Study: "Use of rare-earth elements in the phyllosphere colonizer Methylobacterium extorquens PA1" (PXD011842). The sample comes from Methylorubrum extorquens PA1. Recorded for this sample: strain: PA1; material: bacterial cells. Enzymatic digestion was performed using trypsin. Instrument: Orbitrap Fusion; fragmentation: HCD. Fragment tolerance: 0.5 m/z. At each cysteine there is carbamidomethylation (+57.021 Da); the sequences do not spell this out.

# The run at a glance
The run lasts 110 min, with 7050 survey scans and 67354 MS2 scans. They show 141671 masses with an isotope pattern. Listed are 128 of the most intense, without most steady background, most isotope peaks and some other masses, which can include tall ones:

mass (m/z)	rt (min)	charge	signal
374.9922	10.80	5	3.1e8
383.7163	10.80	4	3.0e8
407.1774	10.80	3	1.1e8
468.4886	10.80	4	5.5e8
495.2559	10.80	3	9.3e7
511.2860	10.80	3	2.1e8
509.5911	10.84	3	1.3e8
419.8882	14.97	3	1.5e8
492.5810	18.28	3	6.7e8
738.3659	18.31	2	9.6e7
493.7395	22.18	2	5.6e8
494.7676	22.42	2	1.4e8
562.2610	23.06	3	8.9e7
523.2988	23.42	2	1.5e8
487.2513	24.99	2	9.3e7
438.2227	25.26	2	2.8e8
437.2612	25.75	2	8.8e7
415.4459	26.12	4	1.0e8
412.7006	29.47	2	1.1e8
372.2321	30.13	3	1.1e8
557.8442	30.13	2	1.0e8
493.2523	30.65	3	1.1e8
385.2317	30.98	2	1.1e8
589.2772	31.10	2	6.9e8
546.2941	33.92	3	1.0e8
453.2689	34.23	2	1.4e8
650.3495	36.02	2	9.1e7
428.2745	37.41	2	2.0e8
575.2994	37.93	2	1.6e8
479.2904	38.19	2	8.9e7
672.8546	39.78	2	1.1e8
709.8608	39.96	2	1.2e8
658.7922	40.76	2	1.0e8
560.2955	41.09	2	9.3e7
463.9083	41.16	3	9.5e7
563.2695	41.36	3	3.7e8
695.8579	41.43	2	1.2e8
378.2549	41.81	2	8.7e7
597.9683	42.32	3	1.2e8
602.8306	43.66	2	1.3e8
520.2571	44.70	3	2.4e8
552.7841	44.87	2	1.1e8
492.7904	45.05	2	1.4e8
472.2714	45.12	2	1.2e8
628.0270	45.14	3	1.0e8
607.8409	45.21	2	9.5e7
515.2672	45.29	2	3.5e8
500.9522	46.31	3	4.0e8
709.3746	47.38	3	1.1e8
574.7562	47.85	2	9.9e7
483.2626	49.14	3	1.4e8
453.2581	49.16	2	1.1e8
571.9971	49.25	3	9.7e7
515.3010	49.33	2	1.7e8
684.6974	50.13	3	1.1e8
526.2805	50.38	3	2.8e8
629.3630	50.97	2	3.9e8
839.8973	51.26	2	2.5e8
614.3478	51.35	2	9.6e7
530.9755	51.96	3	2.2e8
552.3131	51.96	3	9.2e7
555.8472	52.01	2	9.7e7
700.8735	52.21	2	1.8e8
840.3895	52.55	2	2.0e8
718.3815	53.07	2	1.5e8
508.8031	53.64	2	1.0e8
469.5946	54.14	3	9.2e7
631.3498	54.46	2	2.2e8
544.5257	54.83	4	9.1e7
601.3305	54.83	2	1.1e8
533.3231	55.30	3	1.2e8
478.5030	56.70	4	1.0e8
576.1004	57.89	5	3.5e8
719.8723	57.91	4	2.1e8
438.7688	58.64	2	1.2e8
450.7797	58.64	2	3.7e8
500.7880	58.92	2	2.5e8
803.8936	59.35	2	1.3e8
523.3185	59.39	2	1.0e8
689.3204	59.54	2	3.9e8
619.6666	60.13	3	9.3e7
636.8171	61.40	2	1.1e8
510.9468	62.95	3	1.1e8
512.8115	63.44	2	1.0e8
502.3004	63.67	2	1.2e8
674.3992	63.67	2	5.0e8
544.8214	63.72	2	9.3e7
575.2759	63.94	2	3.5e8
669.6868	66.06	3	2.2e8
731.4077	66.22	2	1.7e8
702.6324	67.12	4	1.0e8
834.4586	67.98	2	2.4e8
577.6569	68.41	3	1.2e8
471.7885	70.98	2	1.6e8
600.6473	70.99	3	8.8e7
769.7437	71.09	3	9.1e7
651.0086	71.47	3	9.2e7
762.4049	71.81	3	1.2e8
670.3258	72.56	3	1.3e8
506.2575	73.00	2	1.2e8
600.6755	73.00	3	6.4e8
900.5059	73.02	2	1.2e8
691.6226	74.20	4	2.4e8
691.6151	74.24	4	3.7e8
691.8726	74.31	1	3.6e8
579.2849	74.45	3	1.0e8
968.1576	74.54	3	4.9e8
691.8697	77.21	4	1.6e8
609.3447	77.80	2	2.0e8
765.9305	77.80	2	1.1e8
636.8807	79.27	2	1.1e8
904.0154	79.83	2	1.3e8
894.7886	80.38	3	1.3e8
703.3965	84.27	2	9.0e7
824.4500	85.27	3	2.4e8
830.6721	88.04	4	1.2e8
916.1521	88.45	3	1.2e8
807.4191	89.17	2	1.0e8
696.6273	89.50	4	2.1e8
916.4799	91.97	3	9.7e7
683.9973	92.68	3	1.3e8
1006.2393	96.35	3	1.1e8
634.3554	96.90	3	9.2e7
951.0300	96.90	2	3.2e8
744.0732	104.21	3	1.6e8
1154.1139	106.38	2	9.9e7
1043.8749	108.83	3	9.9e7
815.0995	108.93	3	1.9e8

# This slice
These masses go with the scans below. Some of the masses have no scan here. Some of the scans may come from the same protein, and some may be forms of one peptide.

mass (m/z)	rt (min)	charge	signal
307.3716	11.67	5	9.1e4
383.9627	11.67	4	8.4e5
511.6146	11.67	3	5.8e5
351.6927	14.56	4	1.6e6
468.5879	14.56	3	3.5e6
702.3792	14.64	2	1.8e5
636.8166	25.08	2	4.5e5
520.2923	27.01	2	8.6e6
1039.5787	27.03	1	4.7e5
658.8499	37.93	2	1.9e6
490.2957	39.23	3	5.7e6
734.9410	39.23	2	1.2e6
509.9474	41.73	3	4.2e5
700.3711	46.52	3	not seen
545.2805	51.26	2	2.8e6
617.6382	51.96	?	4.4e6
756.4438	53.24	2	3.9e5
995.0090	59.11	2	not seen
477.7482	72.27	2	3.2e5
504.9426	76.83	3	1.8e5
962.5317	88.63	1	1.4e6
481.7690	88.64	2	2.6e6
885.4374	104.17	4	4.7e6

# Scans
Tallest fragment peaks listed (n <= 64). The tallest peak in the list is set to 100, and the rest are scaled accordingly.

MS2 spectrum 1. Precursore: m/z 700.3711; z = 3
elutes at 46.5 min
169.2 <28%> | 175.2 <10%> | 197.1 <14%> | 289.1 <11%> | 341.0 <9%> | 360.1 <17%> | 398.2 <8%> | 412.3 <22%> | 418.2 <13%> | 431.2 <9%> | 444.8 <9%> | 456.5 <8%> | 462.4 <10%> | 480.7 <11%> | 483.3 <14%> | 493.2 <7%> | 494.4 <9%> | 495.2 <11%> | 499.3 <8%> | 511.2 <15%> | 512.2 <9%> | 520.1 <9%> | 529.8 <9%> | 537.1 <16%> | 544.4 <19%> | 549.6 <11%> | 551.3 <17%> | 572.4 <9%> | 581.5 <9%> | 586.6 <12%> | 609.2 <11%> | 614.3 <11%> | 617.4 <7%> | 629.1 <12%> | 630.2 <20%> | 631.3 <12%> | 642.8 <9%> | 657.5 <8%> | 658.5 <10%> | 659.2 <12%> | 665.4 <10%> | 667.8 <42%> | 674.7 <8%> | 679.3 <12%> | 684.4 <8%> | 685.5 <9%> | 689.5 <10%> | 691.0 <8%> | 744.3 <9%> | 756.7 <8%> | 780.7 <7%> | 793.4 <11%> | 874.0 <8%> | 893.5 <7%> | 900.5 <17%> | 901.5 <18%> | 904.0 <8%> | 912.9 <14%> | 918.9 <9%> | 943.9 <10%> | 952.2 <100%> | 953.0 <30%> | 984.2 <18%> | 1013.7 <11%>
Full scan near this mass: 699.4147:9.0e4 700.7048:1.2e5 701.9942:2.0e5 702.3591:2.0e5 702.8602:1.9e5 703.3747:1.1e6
Fragment annotation: y1 +R at 175.2 | y4 +AAT at 418.2 | y6 +PD at 630.2 | y7 +N at 744.3 | y9 +GV at 900.5 | y10 +L at 1013.7 | y19^2+ at 952.2 | y20^3+ +P at 667.8 | b2 +VP at 197.1 | b7 at 689.5 | b10^2+ +DAN at 495.2 | a2 at 169.2
Interpretation: VPPAARPDANPLGVNPDAATR
How sure: 0.90

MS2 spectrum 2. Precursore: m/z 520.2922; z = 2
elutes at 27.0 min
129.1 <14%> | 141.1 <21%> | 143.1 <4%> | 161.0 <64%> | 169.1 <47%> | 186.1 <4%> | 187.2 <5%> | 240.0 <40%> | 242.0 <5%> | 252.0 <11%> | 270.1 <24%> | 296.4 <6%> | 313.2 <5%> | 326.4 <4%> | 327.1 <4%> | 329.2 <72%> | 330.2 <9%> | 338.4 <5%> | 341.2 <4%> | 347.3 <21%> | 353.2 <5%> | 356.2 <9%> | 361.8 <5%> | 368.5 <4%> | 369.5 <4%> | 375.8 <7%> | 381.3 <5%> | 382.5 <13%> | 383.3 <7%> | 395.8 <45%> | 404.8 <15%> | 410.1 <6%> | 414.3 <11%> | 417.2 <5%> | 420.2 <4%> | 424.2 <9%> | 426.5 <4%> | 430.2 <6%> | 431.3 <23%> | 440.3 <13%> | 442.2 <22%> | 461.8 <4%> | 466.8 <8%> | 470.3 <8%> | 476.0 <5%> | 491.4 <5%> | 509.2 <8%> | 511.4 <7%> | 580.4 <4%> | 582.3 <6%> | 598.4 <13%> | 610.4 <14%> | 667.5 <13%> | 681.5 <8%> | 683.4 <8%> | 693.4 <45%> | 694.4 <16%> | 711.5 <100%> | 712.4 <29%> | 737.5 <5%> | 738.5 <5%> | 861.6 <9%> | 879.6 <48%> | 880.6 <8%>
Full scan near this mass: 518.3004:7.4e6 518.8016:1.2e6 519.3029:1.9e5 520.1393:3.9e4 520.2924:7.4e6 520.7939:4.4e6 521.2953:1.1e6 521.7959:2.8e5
Fragment annotation: y2 +AA at 161.0 | y4 +PA at 329.2 | y5 +T at 430.2 | y7 +PA at 598.4 | b2 +KI at 242.0 | b3 +A at 313.2 | b4 +E at 442.2 | b6 +PA at 610.4 | b7 +T at 711.5 | b7^2+ at 356.2 | b8^2+ +P at 404.8 | b9 +A at 879.6 | b9^2+ at 440.3 | y2-H2O at 143.1 | y7-H2O at 580.4 | b4-H2O at 424.2 | b7-H2O at 693.4 | b9-H2O at 861.6 | a4 at 414.3 | a6 at 582.3 | a7 at 683.4 | b7 iso1 at 712.4 | b9 iso1 at 880.6
Interpretation: KIAEPATPAAA
How sure: 0.99

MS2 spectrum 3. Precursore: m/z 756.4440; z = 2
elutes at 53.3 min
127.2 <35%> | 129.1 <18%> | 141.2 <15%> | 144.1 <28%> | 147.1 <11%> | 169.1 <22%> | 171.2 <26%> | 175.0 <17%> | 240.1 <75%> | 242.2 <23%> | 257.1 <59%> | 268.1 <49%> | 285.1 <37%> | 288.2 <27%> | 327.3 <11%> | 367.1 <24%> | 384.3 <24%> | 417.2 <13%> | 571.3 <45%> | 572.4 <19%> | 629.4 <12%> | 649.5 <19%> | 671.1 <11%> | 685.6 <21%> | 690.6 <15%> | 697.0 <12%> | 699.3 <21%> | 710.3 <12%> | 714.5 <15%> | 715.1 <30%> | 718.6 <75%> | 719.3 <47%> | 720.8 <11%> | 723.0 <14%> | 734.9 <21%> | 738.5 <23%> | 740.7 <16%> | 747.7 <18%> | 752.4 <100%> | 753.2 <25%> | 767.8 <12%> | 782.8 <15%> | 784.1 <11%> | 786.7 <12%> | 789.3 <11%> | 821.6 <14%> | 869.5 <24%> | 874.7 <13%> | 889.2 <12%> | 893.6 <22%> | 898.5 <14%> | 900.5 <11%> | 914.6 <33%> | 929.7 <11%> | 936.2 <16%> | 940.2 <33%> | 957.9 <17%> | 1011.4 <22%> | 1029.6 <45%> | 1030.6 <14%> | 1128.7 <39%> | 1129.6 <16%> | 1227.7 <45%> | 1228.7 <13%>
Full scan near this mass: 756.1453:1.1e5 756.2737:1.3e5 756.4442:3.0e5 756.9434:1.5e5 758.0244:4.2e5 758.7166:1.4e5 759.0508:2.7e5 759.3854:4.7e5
Fragment annotation: y1 +K at 147.1 | y5 at 571.3 | y6 +Q at 699.3 | y7 +S at 786.7 | y8 +Q at 914.6 | y9 +D at 1029.6 | y10 +V at 1128.7 | y11 +V at 1227.7 | y12^2+ +I at 671.1 | b2 +K[+43.0058]I at 285.1 | b3 +V at 384.3 | y1-H2O at 129.1 | y2-H2O at 242.2 | b2-NH3 at 268.1 | b3-NH3 at 367.1 | a1 at 144.1 | a2 at 257.1 | precursor-H2O^2+ at 747.7 | y5 iso1 at 572.4 | y9 iso1 at 1030.6 | y10 iso1 at 1129.6 | y11 iso1 at 1228.7
Interpretation: K[+43.0058]IVVDQSQPTLIK
How sure: 0.85

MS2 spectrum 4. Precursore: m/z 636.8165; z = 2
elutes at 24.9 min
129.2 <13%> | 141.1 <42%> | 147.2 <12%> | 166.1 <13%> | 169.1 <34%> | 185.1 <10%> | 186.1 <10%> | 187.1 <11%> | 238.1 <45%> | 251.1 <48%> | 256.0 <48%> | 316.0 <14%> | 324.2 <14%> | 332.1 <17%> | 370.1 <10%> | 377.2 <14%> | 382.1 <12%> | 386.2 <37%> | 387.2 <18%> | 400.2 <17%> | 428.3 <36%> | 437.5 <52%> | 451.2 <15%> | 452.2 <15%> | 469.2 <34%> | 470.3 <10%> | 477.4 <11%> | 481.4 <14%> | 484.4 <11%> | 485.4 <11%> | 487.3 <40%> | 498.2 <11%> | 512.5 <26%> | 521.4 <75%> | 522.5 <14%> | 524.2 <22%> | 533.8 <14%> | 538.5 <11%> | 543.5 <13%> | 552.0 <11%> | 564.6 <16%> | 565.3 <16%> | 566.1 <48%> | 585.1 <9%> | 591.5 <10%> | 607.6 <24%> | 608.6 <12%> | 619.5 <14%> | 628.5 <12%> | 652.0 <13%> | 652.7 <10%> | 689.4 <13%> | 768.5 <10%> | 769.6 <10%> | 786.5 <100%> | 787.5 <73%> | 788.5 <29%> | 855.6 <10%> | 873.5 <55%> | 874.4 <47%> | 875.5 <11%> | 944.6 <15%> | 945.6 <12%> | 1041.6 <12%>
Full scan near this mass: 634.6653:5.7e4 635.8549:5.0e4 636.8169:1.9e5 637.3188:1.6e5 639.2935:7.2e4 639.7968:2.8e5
Fragment annotation: y1 +K at 147.2 | y4 +PAA at 386.2 | y7 +AMT at 689.4 | y8 +P at 786.5 | y9 +S at 873.5 | y9^2+ at 437.5 | y10 +A at 944.6 | y11 +P at 1041.6 | y11^2+ at 521.4 | b5 at 400.2 | b5-H2O at 382.1 | b6-H2O at 469.2 | y5 or b6 at 487.3
Interpretation: SGSPASPAMTPAAK
How sure: 0.99

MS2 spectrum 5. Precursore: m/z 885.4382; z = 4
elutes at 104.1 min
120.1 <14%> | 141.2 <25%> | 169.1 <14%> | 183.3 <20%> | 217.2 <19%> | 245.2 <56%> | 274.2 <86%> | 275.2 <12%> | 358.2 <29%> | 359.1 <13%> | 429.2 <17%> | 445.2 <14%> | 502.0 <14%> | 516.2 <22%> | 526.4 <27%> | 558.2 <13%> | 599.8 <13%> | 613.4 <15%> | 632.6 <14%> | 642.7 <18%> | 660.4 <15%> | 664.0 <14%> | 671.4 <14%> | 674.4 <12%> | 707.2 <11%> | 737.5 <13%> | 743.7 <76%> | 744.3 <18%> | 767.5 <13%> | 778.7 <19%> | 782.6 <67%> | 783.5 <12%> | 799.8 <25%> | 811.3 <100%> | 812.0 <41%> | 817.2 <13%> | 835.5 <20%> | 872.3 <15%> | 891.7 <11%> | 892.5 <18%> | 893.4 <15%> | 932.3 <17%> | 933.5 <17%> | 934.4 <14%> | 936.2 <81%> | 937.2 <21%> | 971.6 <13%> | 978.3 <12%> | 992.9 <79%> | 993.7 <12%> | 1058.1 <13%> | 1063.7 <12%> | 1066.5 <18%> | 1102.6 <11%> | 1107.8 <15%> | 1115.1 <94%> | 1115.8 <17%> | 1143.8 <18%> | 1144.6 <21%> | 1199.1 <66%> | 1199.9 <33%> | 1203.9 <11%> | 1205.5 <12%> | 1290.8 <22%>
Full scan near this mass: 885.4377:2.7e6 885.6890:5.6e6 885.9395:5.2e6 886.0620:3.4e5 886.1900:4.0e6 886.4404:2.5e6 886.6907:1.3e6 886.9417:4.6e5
Fragment annotation: y2 +VR at 274.2 | y6 at 674.4 | y8 +HC at 971.6 | y10 +SF at 1205.5 | y12^2+ +GG at 660.4 | y14^2+ +PF at 782.6 | y15^2+ +G at 811.3 | y16^2+ +Y at 892.5 | y17^2+ +S at 936.2 | y18^2+ +L at 992.9 | y19^2+ +F at 1066.5 | y20^3+ +P at 743.7 | b6 at 671.4 | b14^2+ at 778.7 | imm. F at 120.1
Interpretation: ALKDWGFDPIPAPFLSYGPFGGSFHCATLDVR
How sure: 0.99

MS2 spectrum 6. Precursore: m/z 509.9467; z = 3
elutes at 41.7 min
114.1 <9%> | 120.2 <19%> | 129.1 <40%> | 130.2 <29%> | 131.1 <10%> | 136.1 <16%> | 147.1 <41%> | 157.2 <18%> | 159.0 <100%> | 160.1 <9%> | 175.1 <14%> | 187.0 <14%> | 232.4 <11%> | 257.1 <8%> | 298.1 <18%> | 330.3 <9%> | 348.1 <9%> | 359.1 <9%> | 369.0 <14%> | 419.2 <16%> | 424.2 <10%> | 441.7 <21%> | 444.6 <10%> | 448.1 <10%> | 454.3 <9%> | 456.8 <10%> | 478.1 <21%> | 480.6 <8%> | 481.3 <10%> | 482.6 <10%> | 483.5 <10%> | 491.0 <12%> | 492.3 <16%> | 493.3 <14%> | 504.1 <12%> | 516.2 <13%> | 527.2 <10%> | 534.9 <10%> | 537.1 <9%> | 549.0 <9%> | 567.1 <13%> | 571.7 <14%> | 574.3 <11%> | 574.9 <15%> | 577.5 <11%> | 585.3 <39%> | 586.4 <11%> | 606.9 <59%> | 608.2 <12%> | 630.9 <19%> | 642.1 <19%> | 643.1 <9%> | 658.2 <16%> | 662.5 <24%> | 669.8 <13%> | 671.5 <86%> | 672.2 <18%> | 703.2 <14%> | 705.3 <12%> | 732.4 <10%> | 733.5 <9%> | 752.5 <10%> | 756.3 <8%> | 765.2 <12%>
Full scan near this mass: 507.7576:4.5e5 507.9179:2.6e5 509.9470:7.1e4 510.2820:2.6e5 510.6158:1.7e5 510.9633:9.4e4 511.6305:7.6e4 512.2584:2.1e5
Fragment annotation: y1 +K at 147.1 | y3 +LV at 359.1 | y5 +AF at 577.5 | y11^2+ at 606.9 | y12^2+ +E at 671.5 | b2 +SV at 187.0 | b11^2+ at 585.3 | b12^2+ +L at 642.1 | y1-H2O at 129.1 | b3-H2O at 298.1 | a2 at 159.0 | precursor-H2O^3+ at 504.1 | imm. F at 120.2
Interpretation: SVEHRGGLDAFLVK
How sure: 0.99

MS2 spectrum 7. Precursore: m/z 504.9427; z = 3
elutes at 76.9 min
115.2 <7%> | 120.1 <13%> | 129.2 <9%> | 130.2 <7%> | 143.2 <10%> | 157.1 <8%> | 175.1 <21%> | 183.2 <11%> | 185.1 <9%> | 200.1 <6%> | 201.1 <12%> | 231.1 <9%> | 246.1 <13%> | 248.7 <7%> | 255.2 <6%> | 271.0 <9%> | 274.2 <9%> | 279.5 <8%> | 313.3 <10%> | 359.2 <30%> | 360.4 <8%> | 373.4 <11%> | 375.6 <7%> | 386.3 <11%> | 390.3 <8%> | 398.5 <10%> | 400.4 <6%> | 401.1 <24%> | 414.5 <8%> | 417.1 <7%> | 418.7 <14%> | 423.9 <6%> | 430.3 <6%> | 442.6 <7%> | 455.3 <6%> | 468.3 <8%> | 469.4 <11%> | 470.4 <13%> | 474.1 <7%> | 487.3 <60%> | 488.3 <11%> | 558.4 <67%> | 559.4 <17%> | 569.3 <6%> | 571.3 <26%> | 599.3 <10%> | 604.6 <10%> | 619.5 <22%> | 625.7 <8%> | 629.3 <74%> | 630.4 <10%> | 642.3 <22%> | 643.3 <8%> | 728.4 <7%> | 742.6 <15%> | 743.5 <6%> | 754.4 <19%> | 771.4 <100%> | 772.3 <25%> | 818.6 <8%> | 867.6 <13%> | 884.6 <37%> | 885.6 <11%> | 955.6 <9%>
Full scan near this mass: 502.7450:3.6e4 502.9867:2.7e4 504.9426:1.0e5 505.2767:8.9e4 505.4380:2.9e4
Fragment annotation: y1 +R at 175.1 | y2 +A at 246.1 | y3 +L at 359.2 | y4 +Q at 487.3 | y5 +A at 558.4 | y6 +A at 629.3 | y7 +L at 742.6 | b2 +[+43.0058]-LR at 313.3 | b4 +EE at 571.3 | b5 +A at 642.3 | b6 +E at 771.4 | b6^2+ at 386.3 | b7 +L at 884.6 | b8 +A at 955.6 | b6-NH3 at 754.4 | a1 at 129.2 | b1 or y1-H2O at 157.1 | y4 iso1 at 488.3 | y5 iso1 at 559.4 | y6 iso1 at 630.4 | b5 iso1 at 643.3 | y7 iso1 at 743.5 | b6 iso1 at 772.3 | b7 iso1 at 885.6
Interpretation: [+43.0058]-LREEAELAAQLAR
How sure: 0.80

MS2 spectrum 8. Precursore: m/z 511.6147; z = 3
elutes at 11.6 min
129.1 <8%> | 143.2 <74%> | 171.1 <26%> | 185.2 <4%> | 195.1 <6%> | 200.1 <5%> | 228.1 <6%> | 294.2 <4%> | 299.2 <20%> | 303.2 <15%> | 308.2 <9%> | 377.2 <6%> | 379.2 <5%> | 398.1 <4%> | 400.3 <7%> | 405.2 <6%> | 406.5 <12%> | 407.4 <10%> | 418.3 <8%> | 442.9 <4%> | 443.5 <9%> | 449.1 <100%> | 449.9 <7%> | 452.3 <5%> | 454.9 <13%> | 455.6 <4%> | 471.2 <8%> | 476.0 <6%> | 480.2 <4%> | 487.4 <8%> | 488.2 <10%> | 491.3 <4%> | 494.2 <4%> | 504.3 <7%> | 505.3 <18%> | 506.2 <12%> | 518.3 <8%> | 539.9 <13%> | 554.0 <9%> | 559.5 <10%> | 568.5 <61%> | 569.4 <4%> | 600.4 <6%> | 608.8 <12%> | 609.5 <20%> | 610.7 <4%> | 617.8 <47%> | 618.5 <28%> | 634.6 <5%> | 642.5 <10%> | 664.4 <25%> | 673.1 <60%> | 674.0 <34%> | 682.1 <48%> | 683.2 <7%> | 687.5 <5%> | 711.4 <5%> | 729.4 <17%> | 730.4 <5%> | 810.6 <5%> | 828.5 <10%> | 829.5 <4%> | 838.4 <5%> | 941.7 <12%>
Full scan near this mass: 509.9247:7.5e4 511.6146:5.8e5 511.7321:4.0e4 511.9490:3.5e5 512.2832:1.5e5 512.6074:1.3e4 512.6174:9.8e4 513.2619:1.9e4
Fragment annotation: y2 +RK at 303.2 | y3 +N[+0.9840] at 418.3 | y4 +S at 505.3 | y5 +H at 642.5 | y6 +S at 729.4 | y7 +V at 828.5 | y8 +L at 941.7 | y8^2+ at 471.2 | y9^2+ +H at 539.9 | y10^2+ +G at 568.5 | y11^2+ +V at 617.8 | y12^2+ +Q at 682.1 | y12^3+ at 454.9 | b2 +AV at 171.1 | b3 +Q at 299.2 | y1-H2O at 129.1 | y3-H2O at 400.3 | y4-H2O at 487.4 | y6-H2O at 711.4 | y10-H2O^2+ at 559.5 | a2 at 143.2 | y13^3+ or y4-NH3 at 488.2 | y6 iso1 at 730.4 | y7 iso1 at 829.5
Interpretation: AVQVGHLVSHSN[+0.9840]RK
How sure: 0.98

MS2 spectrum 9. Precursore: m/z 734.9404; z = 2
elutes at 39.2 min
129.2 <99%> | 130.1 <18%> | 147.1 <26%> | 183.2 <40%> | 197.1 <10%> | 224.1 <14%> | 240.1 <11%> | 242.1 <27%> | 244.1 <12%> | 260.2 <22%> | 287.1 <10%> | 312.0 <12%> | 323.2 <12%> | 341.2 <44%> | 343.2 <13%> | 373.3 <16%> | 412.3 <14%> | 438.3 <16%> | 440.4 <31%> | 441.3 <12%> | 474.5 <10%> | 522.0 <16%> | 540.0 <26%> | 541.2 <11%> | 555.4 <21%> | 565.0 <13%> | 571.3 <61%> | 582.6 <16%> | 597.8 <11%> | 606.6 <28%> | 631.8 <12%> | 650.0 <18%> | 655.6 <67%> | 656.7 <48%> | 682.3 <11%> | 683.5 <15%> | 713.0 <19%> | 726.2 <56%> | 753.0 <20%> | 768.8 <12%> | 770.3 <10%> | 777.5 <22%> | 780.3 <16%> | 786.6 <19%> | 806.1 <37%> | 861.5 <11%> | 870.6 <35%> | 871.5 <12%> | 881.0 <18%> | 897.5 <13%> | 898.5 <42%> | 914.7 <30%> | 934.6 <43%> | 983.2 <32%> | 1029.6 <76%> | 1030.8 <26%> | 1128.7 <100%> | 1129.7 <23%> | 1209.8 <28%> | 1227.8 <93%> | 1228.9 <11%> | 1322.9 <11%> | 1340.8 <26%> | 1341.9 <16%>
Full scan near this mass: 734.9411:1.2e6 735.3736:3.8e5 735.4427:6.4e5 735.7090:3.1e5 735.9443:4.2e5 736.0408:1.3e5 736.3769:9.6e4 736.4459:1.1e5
Against scan 3, this peptide measures about 43.01 Da lighter. Shared peaks include that scan's y1, y5, y7, y8, y9, y10 and y11. Moved by the same mass: that scan's b2 to 242.1, b3 to 341.2.
Fragment annotation: y1 +K at 147.1 | y2 +I at 260.2 | y3 +L at 373.3 | y5 +PT at 571.3 | y7 +SQ at 786.6 | y8 +Q at 914.7 | y9 +D at 1029.6 | y10 +V at 1128.7 | y10^2+ at 565.0 | y11 +V at 1227.8 | y12 +I at 1340.8 | b2 +KI at 242.1 | b3 +V at 341.2 | b4 +V at 440.4 | b5 +D at 555.4 | b6 +Q at 683.5 | b7 +S at 770.3 | b8 +Q at 898.5 | b11 +PTL at 1209.8 | b12 +I at 1322.9 | y1-H2O at 129.2 | b2-H2O at 224.1 | a4 at 412.3 | precursor-H2O^2+ at 726.2 | b4 iso1 at 441.3 | y9 iso1 at 1030.8 | y10 iso1 at 1129.7 | y11 iso1 at 1228.9 | y12 iso1 at 1341.9
Interpretation: KIVVDQSQPTLIK
How sure: 0.99

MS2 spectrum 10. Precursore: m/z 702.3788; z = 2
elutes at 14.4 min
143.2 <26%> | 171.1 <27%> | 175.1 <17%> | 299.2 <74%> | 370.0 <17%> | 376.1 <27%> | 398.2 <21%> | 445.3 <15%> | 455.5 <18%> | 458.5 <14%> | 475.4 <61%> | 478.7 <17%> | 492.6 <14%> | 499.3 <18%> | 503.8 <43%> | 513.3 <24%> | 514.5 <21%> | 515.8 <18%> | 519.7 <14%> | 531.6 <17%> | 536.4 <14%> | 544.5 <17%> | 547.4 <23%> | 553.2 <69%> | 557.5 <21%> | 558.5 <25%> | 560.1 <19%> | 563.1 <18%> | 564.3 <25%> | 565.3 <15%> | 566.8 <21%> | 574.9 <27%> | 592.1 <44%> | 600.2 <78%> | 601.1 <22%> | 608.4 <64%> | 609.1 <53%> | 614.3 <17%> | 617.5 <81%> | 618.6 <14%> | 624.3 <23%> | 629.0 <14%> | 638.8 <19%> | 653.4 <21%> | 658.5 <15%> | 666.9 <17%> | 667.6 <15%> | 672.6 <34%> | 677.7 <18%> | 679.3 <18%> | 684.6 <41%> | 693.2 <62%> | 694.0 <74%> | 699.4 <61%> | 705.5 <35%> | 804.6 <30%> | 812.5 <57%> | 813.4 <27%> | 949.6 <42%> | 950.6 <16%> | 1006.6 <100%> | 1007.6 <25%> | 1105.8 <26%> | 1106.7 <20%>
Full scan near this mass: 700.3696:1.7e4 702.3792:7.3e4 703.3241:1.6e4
Against scan 8, this peptide measures about 129.08 Da lighter. Recurring here: scan 8's b2 and b3. Moved by the same mass: scan 8's y4 to 376.1 (y3 here), y5 to 513.3 (y4 here), y6 to 600.2 (y5 here), y7 to 699.4 (y6 here), y8 to 812.5 (y7 here).
Fragment annotation: y1 +R at 175.1 | y3 +SN at 376.1 | y4 +H at 513.3 | y5 +S at 600.2 | y6 +V at 699.4 | y7 +L at 812.5 | y8 +H at 949.6 | y8^2+ at 475.4 | y9 +G at 1006.6 | y9^2+ at 503.8 | y10 +V at 1105.8 | y10^2+ at 553.2 | y11^2+ +Q at 617.5 | y12^2+ +V at 666.9 | b2 +AV at 171.1 | b3 +Q at 299.2 | b4 +V at 398.2 | b5 +G at 455.5 | b6 +H at 592.1 | b7 +L at 705.5 | b8 +V at 804.6 | a2 at 143.2 | precursor-H2O^2+ at 693.2 | y5 iso1 at 601.1 | y7 iso1 at 813.4 | y8 iso1 at 950.6 | y9 iso1 at 1007.6 | y10 iso1 at 1106.7
Interpretation: AVQVGHLVSHSNR
How sure: 0.99

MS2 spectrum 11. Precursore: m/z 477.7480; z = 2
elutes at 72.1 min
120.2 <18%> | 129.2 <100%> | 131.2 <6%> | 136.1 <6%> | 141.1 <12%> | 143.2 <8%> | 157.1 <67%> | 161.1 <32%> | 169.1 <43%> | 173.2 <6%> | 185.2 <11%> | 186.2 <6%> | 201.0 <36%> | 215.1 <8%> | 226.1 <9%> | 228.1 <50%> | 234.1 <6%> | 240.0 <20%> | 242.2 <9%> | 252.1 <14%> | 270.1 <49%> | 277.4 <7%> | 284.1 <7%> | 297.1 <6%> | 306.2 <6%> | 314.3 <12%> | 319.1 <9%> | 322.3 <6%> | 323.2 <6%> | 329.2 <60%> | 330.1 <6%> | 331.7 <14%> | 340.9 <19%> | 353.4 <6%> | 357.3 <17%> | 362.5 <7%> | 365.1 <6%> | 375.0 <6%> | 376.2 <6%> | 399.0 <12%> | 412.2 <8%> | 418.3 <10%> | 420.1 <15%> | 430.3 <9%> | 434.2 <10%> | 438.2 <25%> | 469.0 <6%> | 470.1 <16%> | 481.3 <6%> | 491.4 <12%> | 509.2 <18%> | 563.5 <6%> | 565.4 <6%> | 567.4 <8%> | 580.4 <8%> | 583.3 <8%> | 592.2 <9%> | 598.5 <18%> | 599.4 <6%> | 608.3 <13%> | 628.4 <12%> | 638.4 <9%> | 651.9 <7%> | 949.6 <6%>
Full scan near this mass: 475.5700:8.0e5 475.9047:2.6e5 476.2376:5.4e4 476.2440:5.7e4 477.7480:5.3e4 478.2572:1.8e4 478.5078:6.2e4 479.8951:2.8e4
Relative to scan 2, the neutral mass is about 85.09 Da lighter. Recurring here: scan 2's y2 and y5. Shifted by that mass: that scan's b2 to 157.1 (b1 here), b3 to 228.1 (b2 here), b4 to 357.3 (b3 here).
Fragment annotation: y2 +AA at 161.1 | y5 +TPA at 430.3 | b1 +[+43.0058]-I at 157.1 | b2 +A at 228.1 | b3 +E at 357.3 | y3-NH3 at 215.1 | y5-H2O at 412.2 | b6-H2O at 608.3 | a1 at 129.2 | y4 or a3 at 329.2 | precursor-H2O^2+ at 469.0
Interpretation: [+43.0058]-IAEPATPAAA
How sure: 0.85

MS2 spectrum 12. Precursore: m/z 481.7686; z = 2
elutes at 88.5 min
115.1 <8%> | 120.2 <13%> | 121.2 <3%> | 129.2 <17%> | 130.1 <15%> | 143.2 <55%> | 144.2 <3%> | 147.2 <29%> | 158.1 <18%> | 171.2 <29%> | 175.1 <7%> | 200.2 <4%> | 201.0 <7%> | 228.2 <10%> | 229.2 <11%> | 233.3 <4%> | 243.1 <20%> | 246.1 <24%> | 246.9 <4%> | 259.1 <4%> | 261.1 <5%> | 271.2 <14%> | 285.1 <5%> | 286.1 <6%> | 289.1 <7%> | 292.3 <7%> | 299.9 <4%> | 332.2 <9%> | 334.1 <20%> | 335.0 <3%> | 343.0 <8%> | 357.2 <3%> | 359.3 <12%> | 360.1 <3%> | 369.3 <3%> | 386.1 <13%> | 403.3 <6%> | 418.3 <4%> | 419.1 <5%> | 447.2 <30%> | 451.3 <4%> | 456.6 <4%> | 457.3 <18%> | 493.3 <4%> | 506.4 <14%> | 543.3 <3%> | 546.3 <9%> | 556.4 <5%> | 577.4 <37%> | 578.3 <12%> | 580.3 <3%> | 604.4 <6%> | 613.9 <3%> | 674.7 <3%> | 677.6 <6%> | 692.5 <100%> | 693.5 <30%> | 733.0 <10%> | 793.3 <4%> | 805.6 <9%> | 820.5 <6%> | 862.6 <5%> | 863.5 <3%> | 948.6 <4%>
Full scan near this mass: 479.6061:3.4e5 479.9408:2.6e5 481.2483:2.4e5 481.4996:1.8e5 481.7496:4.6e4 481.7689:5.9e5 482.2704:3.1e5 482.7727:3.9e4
Compared with scan 6, the neutral mass is about 565.30 Da lighter. The peaks in common include scan 6's y1, y3 and y5.
Fragment annotation: y1 +K at 147.2 | y2 +V at 246.1 | y3 +L at 359.3 | y4 +F at 506.4 | y5 +A at 577.4 | y6 +D at 692.5 | y7 +L at 805.6 | y7^2+ at 403.3 | y8 +G at 862.6 | b2 +[+43.0058]-GG at 158.1 | b3 +L at 271.2 | b4 +D at 386.1 | b5 +A at 457.3 | b6 +F at 604.4 | y1-H2O at 129.2 | y2-H2O at 228.2 | y2-NH3 at 229.2 | a3 at 243.1 | imm. F at 120.2 | y5 iso1 at 578.3 | y6 iso1 at 693.5 | y8 iso1 at 863.5
Interpretation: [+43.0058]-GGLDAFLVK
How sure: 0.90

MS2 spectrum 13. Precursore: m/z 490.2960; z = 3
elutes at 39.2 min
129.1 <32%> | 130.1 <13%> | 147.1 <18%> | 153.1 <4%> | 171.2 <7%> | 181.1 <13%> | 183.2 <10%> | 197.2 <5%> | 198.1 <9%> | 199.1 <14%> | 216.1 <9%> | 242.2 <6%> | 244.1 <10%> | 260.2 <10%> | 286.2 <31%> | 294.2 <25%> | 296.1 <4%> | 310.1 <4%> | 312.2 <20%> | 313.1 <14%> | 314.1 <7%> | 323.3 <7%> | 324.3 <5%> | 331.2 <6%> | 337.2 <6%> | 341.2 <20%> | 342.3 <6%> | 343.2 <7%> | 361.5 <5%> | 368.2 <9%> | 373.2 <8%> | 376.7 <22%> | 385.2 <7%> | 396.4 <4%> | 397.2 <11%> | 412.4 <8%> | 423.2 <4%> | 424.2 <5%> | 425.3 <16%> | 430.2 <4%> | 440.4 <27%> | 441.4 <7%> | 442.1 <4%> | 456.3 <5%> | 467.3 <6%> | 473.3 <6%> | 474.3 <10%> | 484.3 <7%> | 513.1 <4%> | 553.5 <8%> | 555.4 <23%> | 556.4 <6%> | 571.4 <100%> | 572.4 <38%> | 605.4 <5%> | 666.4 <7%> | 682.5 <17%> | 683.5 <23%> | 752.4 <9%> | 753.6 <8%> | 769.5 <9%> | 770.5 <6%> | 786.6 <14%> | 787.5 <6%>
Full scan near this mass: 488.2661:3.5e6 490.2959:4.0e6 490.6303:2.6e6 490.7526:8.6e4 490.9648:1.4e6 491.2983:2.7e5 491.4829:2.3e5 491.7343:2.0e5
The same neutral mass as scan 9, in a different charge state and at about the same time. Recurring here: scan 9's b4, b5, b6, y1, y2, y5 and y7.
Fragment annotation: y1 +K at 147.1 | y2 +I at 260.2 | y4 +TL at 474.3 | y5 +P at 571.4 | y5^2+ at 286.2 | y7 +SQ at 786.6 | b4 at 440.4 | b5 +D at 555.4 | b6 +Q at 683.5 | y1-H2O at 129.1 | y6-NH3 at 682.5 | y7-NH3 at 769.5 | b3-H2O at 323.3 | b6-NH3 at 666.4 | b7-H2O^2+ at 376.7 | a4 at 412.4 | b3 or y6-H2O^2+ at 341.2 | b4 iso1 at 441.4 | b5 iso1 at 556.4 | y5 iso1 at 572.4 | y7 iso1 at 787.5
Interpretation: KIVVDQSQPTLIK
How sure: 0.99

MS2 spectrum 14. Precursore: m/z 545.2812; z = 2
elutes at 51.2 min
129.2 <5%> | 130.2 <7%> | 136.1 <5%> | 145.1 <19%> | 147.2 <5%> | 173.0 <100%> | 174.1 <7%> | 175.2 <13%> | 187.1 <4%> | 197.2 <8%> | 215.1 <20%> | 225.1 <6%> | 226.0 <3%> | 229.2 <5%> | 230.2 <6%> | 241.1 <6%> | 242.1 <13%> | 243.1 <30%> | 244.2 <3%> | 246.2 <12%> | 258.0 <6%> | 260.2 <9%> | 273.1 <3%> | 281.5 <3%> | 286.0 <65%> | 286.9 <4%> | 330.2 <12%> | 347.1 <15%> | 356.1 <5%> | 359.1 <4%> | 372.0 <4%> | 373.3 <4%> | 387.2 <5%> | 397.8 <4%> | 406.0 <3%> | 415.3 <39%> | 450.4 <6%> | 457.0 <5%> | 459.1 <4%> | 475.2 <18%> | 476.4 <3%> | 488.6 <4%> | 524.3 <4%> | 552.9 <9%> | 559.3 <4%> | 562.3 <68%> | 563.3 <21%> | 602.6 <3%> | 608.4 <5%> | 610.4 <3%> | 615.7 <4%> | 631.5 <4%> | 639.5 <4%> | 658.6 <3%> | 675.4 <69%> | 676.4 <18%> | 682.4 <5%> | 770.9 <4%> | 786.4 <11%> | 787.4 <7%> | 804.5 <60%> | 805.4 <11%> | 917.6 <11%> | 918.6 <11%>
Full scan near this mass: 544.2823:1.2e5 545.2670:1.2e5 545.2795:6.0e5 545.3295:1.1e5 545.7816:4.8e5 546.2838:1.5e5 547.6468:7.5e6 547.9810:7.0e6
Fragment annotation: y1 +R at 175.2 | y2 +A at 246.2 | y3 +T at 347.1 | y4 +Q at 475.2 | y5 +S at 562.3 | y6 +L at 675.4 | y7 +E at 804.5 | y8 +I at 917.6 | b1 +[+43.0058]-E at 173.0 | b2 +I at 286.0 | b3 +E at 415.3 | y3-NH3 at 330.2 | y7-H2O at 786.4 | a1 at 145.1 | a3 at 387.2 | y4 iso1 at 476.4 | y5 iso1 at 563.3 | y6 iso1 at 676.4 | y7 iso1 at 805.4
Interpretation: [+43.0058]-EIELSQTAR
How sure: 0.90

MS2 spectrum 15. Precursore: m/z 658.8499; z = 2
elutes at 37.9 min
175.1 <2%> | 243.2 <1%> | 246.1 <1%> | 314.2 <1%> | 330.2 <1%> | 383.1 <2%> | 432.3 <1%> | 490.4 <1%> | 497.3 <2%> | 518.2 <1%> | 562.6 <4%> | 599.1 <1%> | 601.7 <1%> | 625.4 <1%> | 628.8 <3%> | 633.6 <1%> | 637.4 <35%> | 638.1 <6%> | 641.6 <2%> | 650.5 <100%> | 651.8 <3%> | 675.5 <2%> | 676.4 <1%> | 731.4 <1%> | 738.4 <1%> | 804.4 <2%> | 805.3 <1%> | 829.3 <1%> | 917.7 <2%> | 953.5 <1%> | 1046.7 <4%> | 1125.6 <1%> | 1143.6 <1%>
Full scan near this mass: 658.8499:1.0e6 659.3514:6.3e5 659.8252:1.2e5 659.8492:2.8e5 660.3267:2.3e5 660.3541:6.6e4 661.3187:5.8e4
Fragment annotation: y1 +R at 175.1 | y7 at 804.4 | y9 +EI at 1046.7 | b3-NH3 at 383.1 | y7 iso1 at 805.3
Interpretation: [+43.0058]-AREIELSQTAR
How sure: 0.85

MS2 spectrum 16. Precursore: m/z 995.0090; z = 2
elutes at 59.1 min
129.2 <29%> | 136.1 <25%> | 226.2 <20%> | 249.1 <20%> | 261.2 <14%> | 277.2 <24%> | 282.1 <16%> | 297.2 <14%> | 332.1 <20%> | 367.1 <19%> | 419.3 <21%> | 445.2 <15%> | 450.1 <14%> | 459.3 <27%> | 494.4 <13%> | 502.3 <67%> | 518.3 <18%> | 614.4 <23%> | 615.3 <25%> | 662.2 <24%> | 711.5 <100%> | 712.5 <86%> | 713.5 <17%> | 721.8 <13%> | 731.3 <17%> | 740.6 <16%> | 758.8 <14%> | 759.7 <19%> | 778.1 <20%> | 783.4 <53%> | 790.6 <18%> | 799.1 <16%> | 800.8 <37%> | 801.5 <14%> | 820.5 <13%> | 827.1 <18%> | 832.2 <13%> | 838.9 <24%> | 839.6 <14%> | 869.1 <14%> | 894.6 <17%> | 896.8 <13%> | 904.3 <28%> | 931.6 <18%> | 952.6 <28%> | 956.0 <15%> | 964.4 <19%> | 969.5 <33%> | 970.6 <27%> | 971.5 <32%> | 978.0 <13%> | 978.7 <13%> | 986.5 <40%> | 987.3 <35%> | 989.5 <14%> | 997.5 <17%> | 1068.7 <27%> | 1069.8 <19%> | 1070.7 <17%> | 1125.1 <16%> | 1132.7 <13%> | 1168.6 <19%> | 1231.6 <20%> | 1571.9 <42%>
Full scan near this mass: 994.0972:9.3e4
Fragment annotation: -
Interpretation: none found

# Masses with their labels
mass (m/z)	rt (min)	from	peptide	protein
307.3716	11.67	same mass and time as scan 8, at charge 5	AVQVGHLVSHSN[+0.9840]RK	rpmB
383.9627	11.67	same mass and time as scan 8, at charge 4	AVQVGHLVSHSN[+0.9840]RK	rpmB
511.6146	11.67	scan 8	AVQVGHLVSHSN[+0.9840]RK	rpmB
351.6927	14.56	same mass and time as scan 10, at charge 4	AVQVGHLVSHSNR	rpmB
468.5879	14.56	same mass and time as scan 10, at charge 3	AVQVGHLVSHSNR	rpmB
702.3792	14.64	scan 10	AVQVGHLVSHSNR	rpmB
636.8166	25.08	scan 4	SGSPASPAMTPAAK	PepSY domain-containing protein (A0A2N9ANZ8)
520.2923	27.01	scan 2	KIAEPATPAAA	rpmB
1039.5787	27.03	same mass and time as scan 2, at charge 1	KIAEPATPAAA	rpmB
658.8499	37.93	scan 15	[+43.0058]-AREIELSQTAR	rpmB
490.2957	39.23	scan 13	KIVVDQSQPTLIK	gatm
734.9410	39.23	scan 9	KIVVDQSQPTLIK	gatm
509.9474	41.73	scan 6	SVEHRGGLDAFLVK	rpmB
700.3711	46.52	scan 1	VPPAARPDANPLGVNPDAATR	PepSY domain-containing protein (A0A2N9ANZ8)
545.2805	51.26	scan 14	[+43.0058]-EIELSQTAR	rpmB
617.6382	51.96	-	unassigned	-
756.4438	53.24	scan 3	K[+43.0058]IVVDQSQPTLIK	gatm
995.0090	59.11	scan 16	unassigned	-
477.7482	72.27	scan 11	[+43.0058]-IAEPATPAAA	rpmB
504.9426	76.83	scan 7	[+43.0058]-LREEAELAAQLAR (uncertain)	Uncharacterized protein (A0A1P8QPV4), if the peptide is right
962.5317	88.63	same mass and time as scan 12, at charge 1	[+43.0058]-GGLDAFLVK	rpmB
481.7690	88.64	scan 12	[+43.0058]-GGLDAFLVK	rpmB
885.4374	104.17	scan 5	ALKDWGFDPIPAPFLSYGPFGGSFHCATLDVR	gatm

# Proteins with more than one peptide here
- Scans 1 and 4: 2 peptides of PepSY domain-containing protein (TK0001_2464, A0A2N9ANZ8, Methylorubrum extorquens). These scans cover residues 182-202 and 236-249 of its 350 residues.
- Scans 2, 6, 8, 10, 11, 12, 14 and 15: 8 peptides of Large ribosomal subunit protein bL28 (rpmB, A9W6T5, Methylorubrum extorquens). These scans cover residues 11-24, 58-82 and 91-101 of its 101 residues.
- Scans 3, 5, 9 and 13: 2 peptides of Amidinotransferase (gatm, A0A1S1P0T0, Methylorubrum extorquens). These scans cover residues 344-388 of its 397 residues.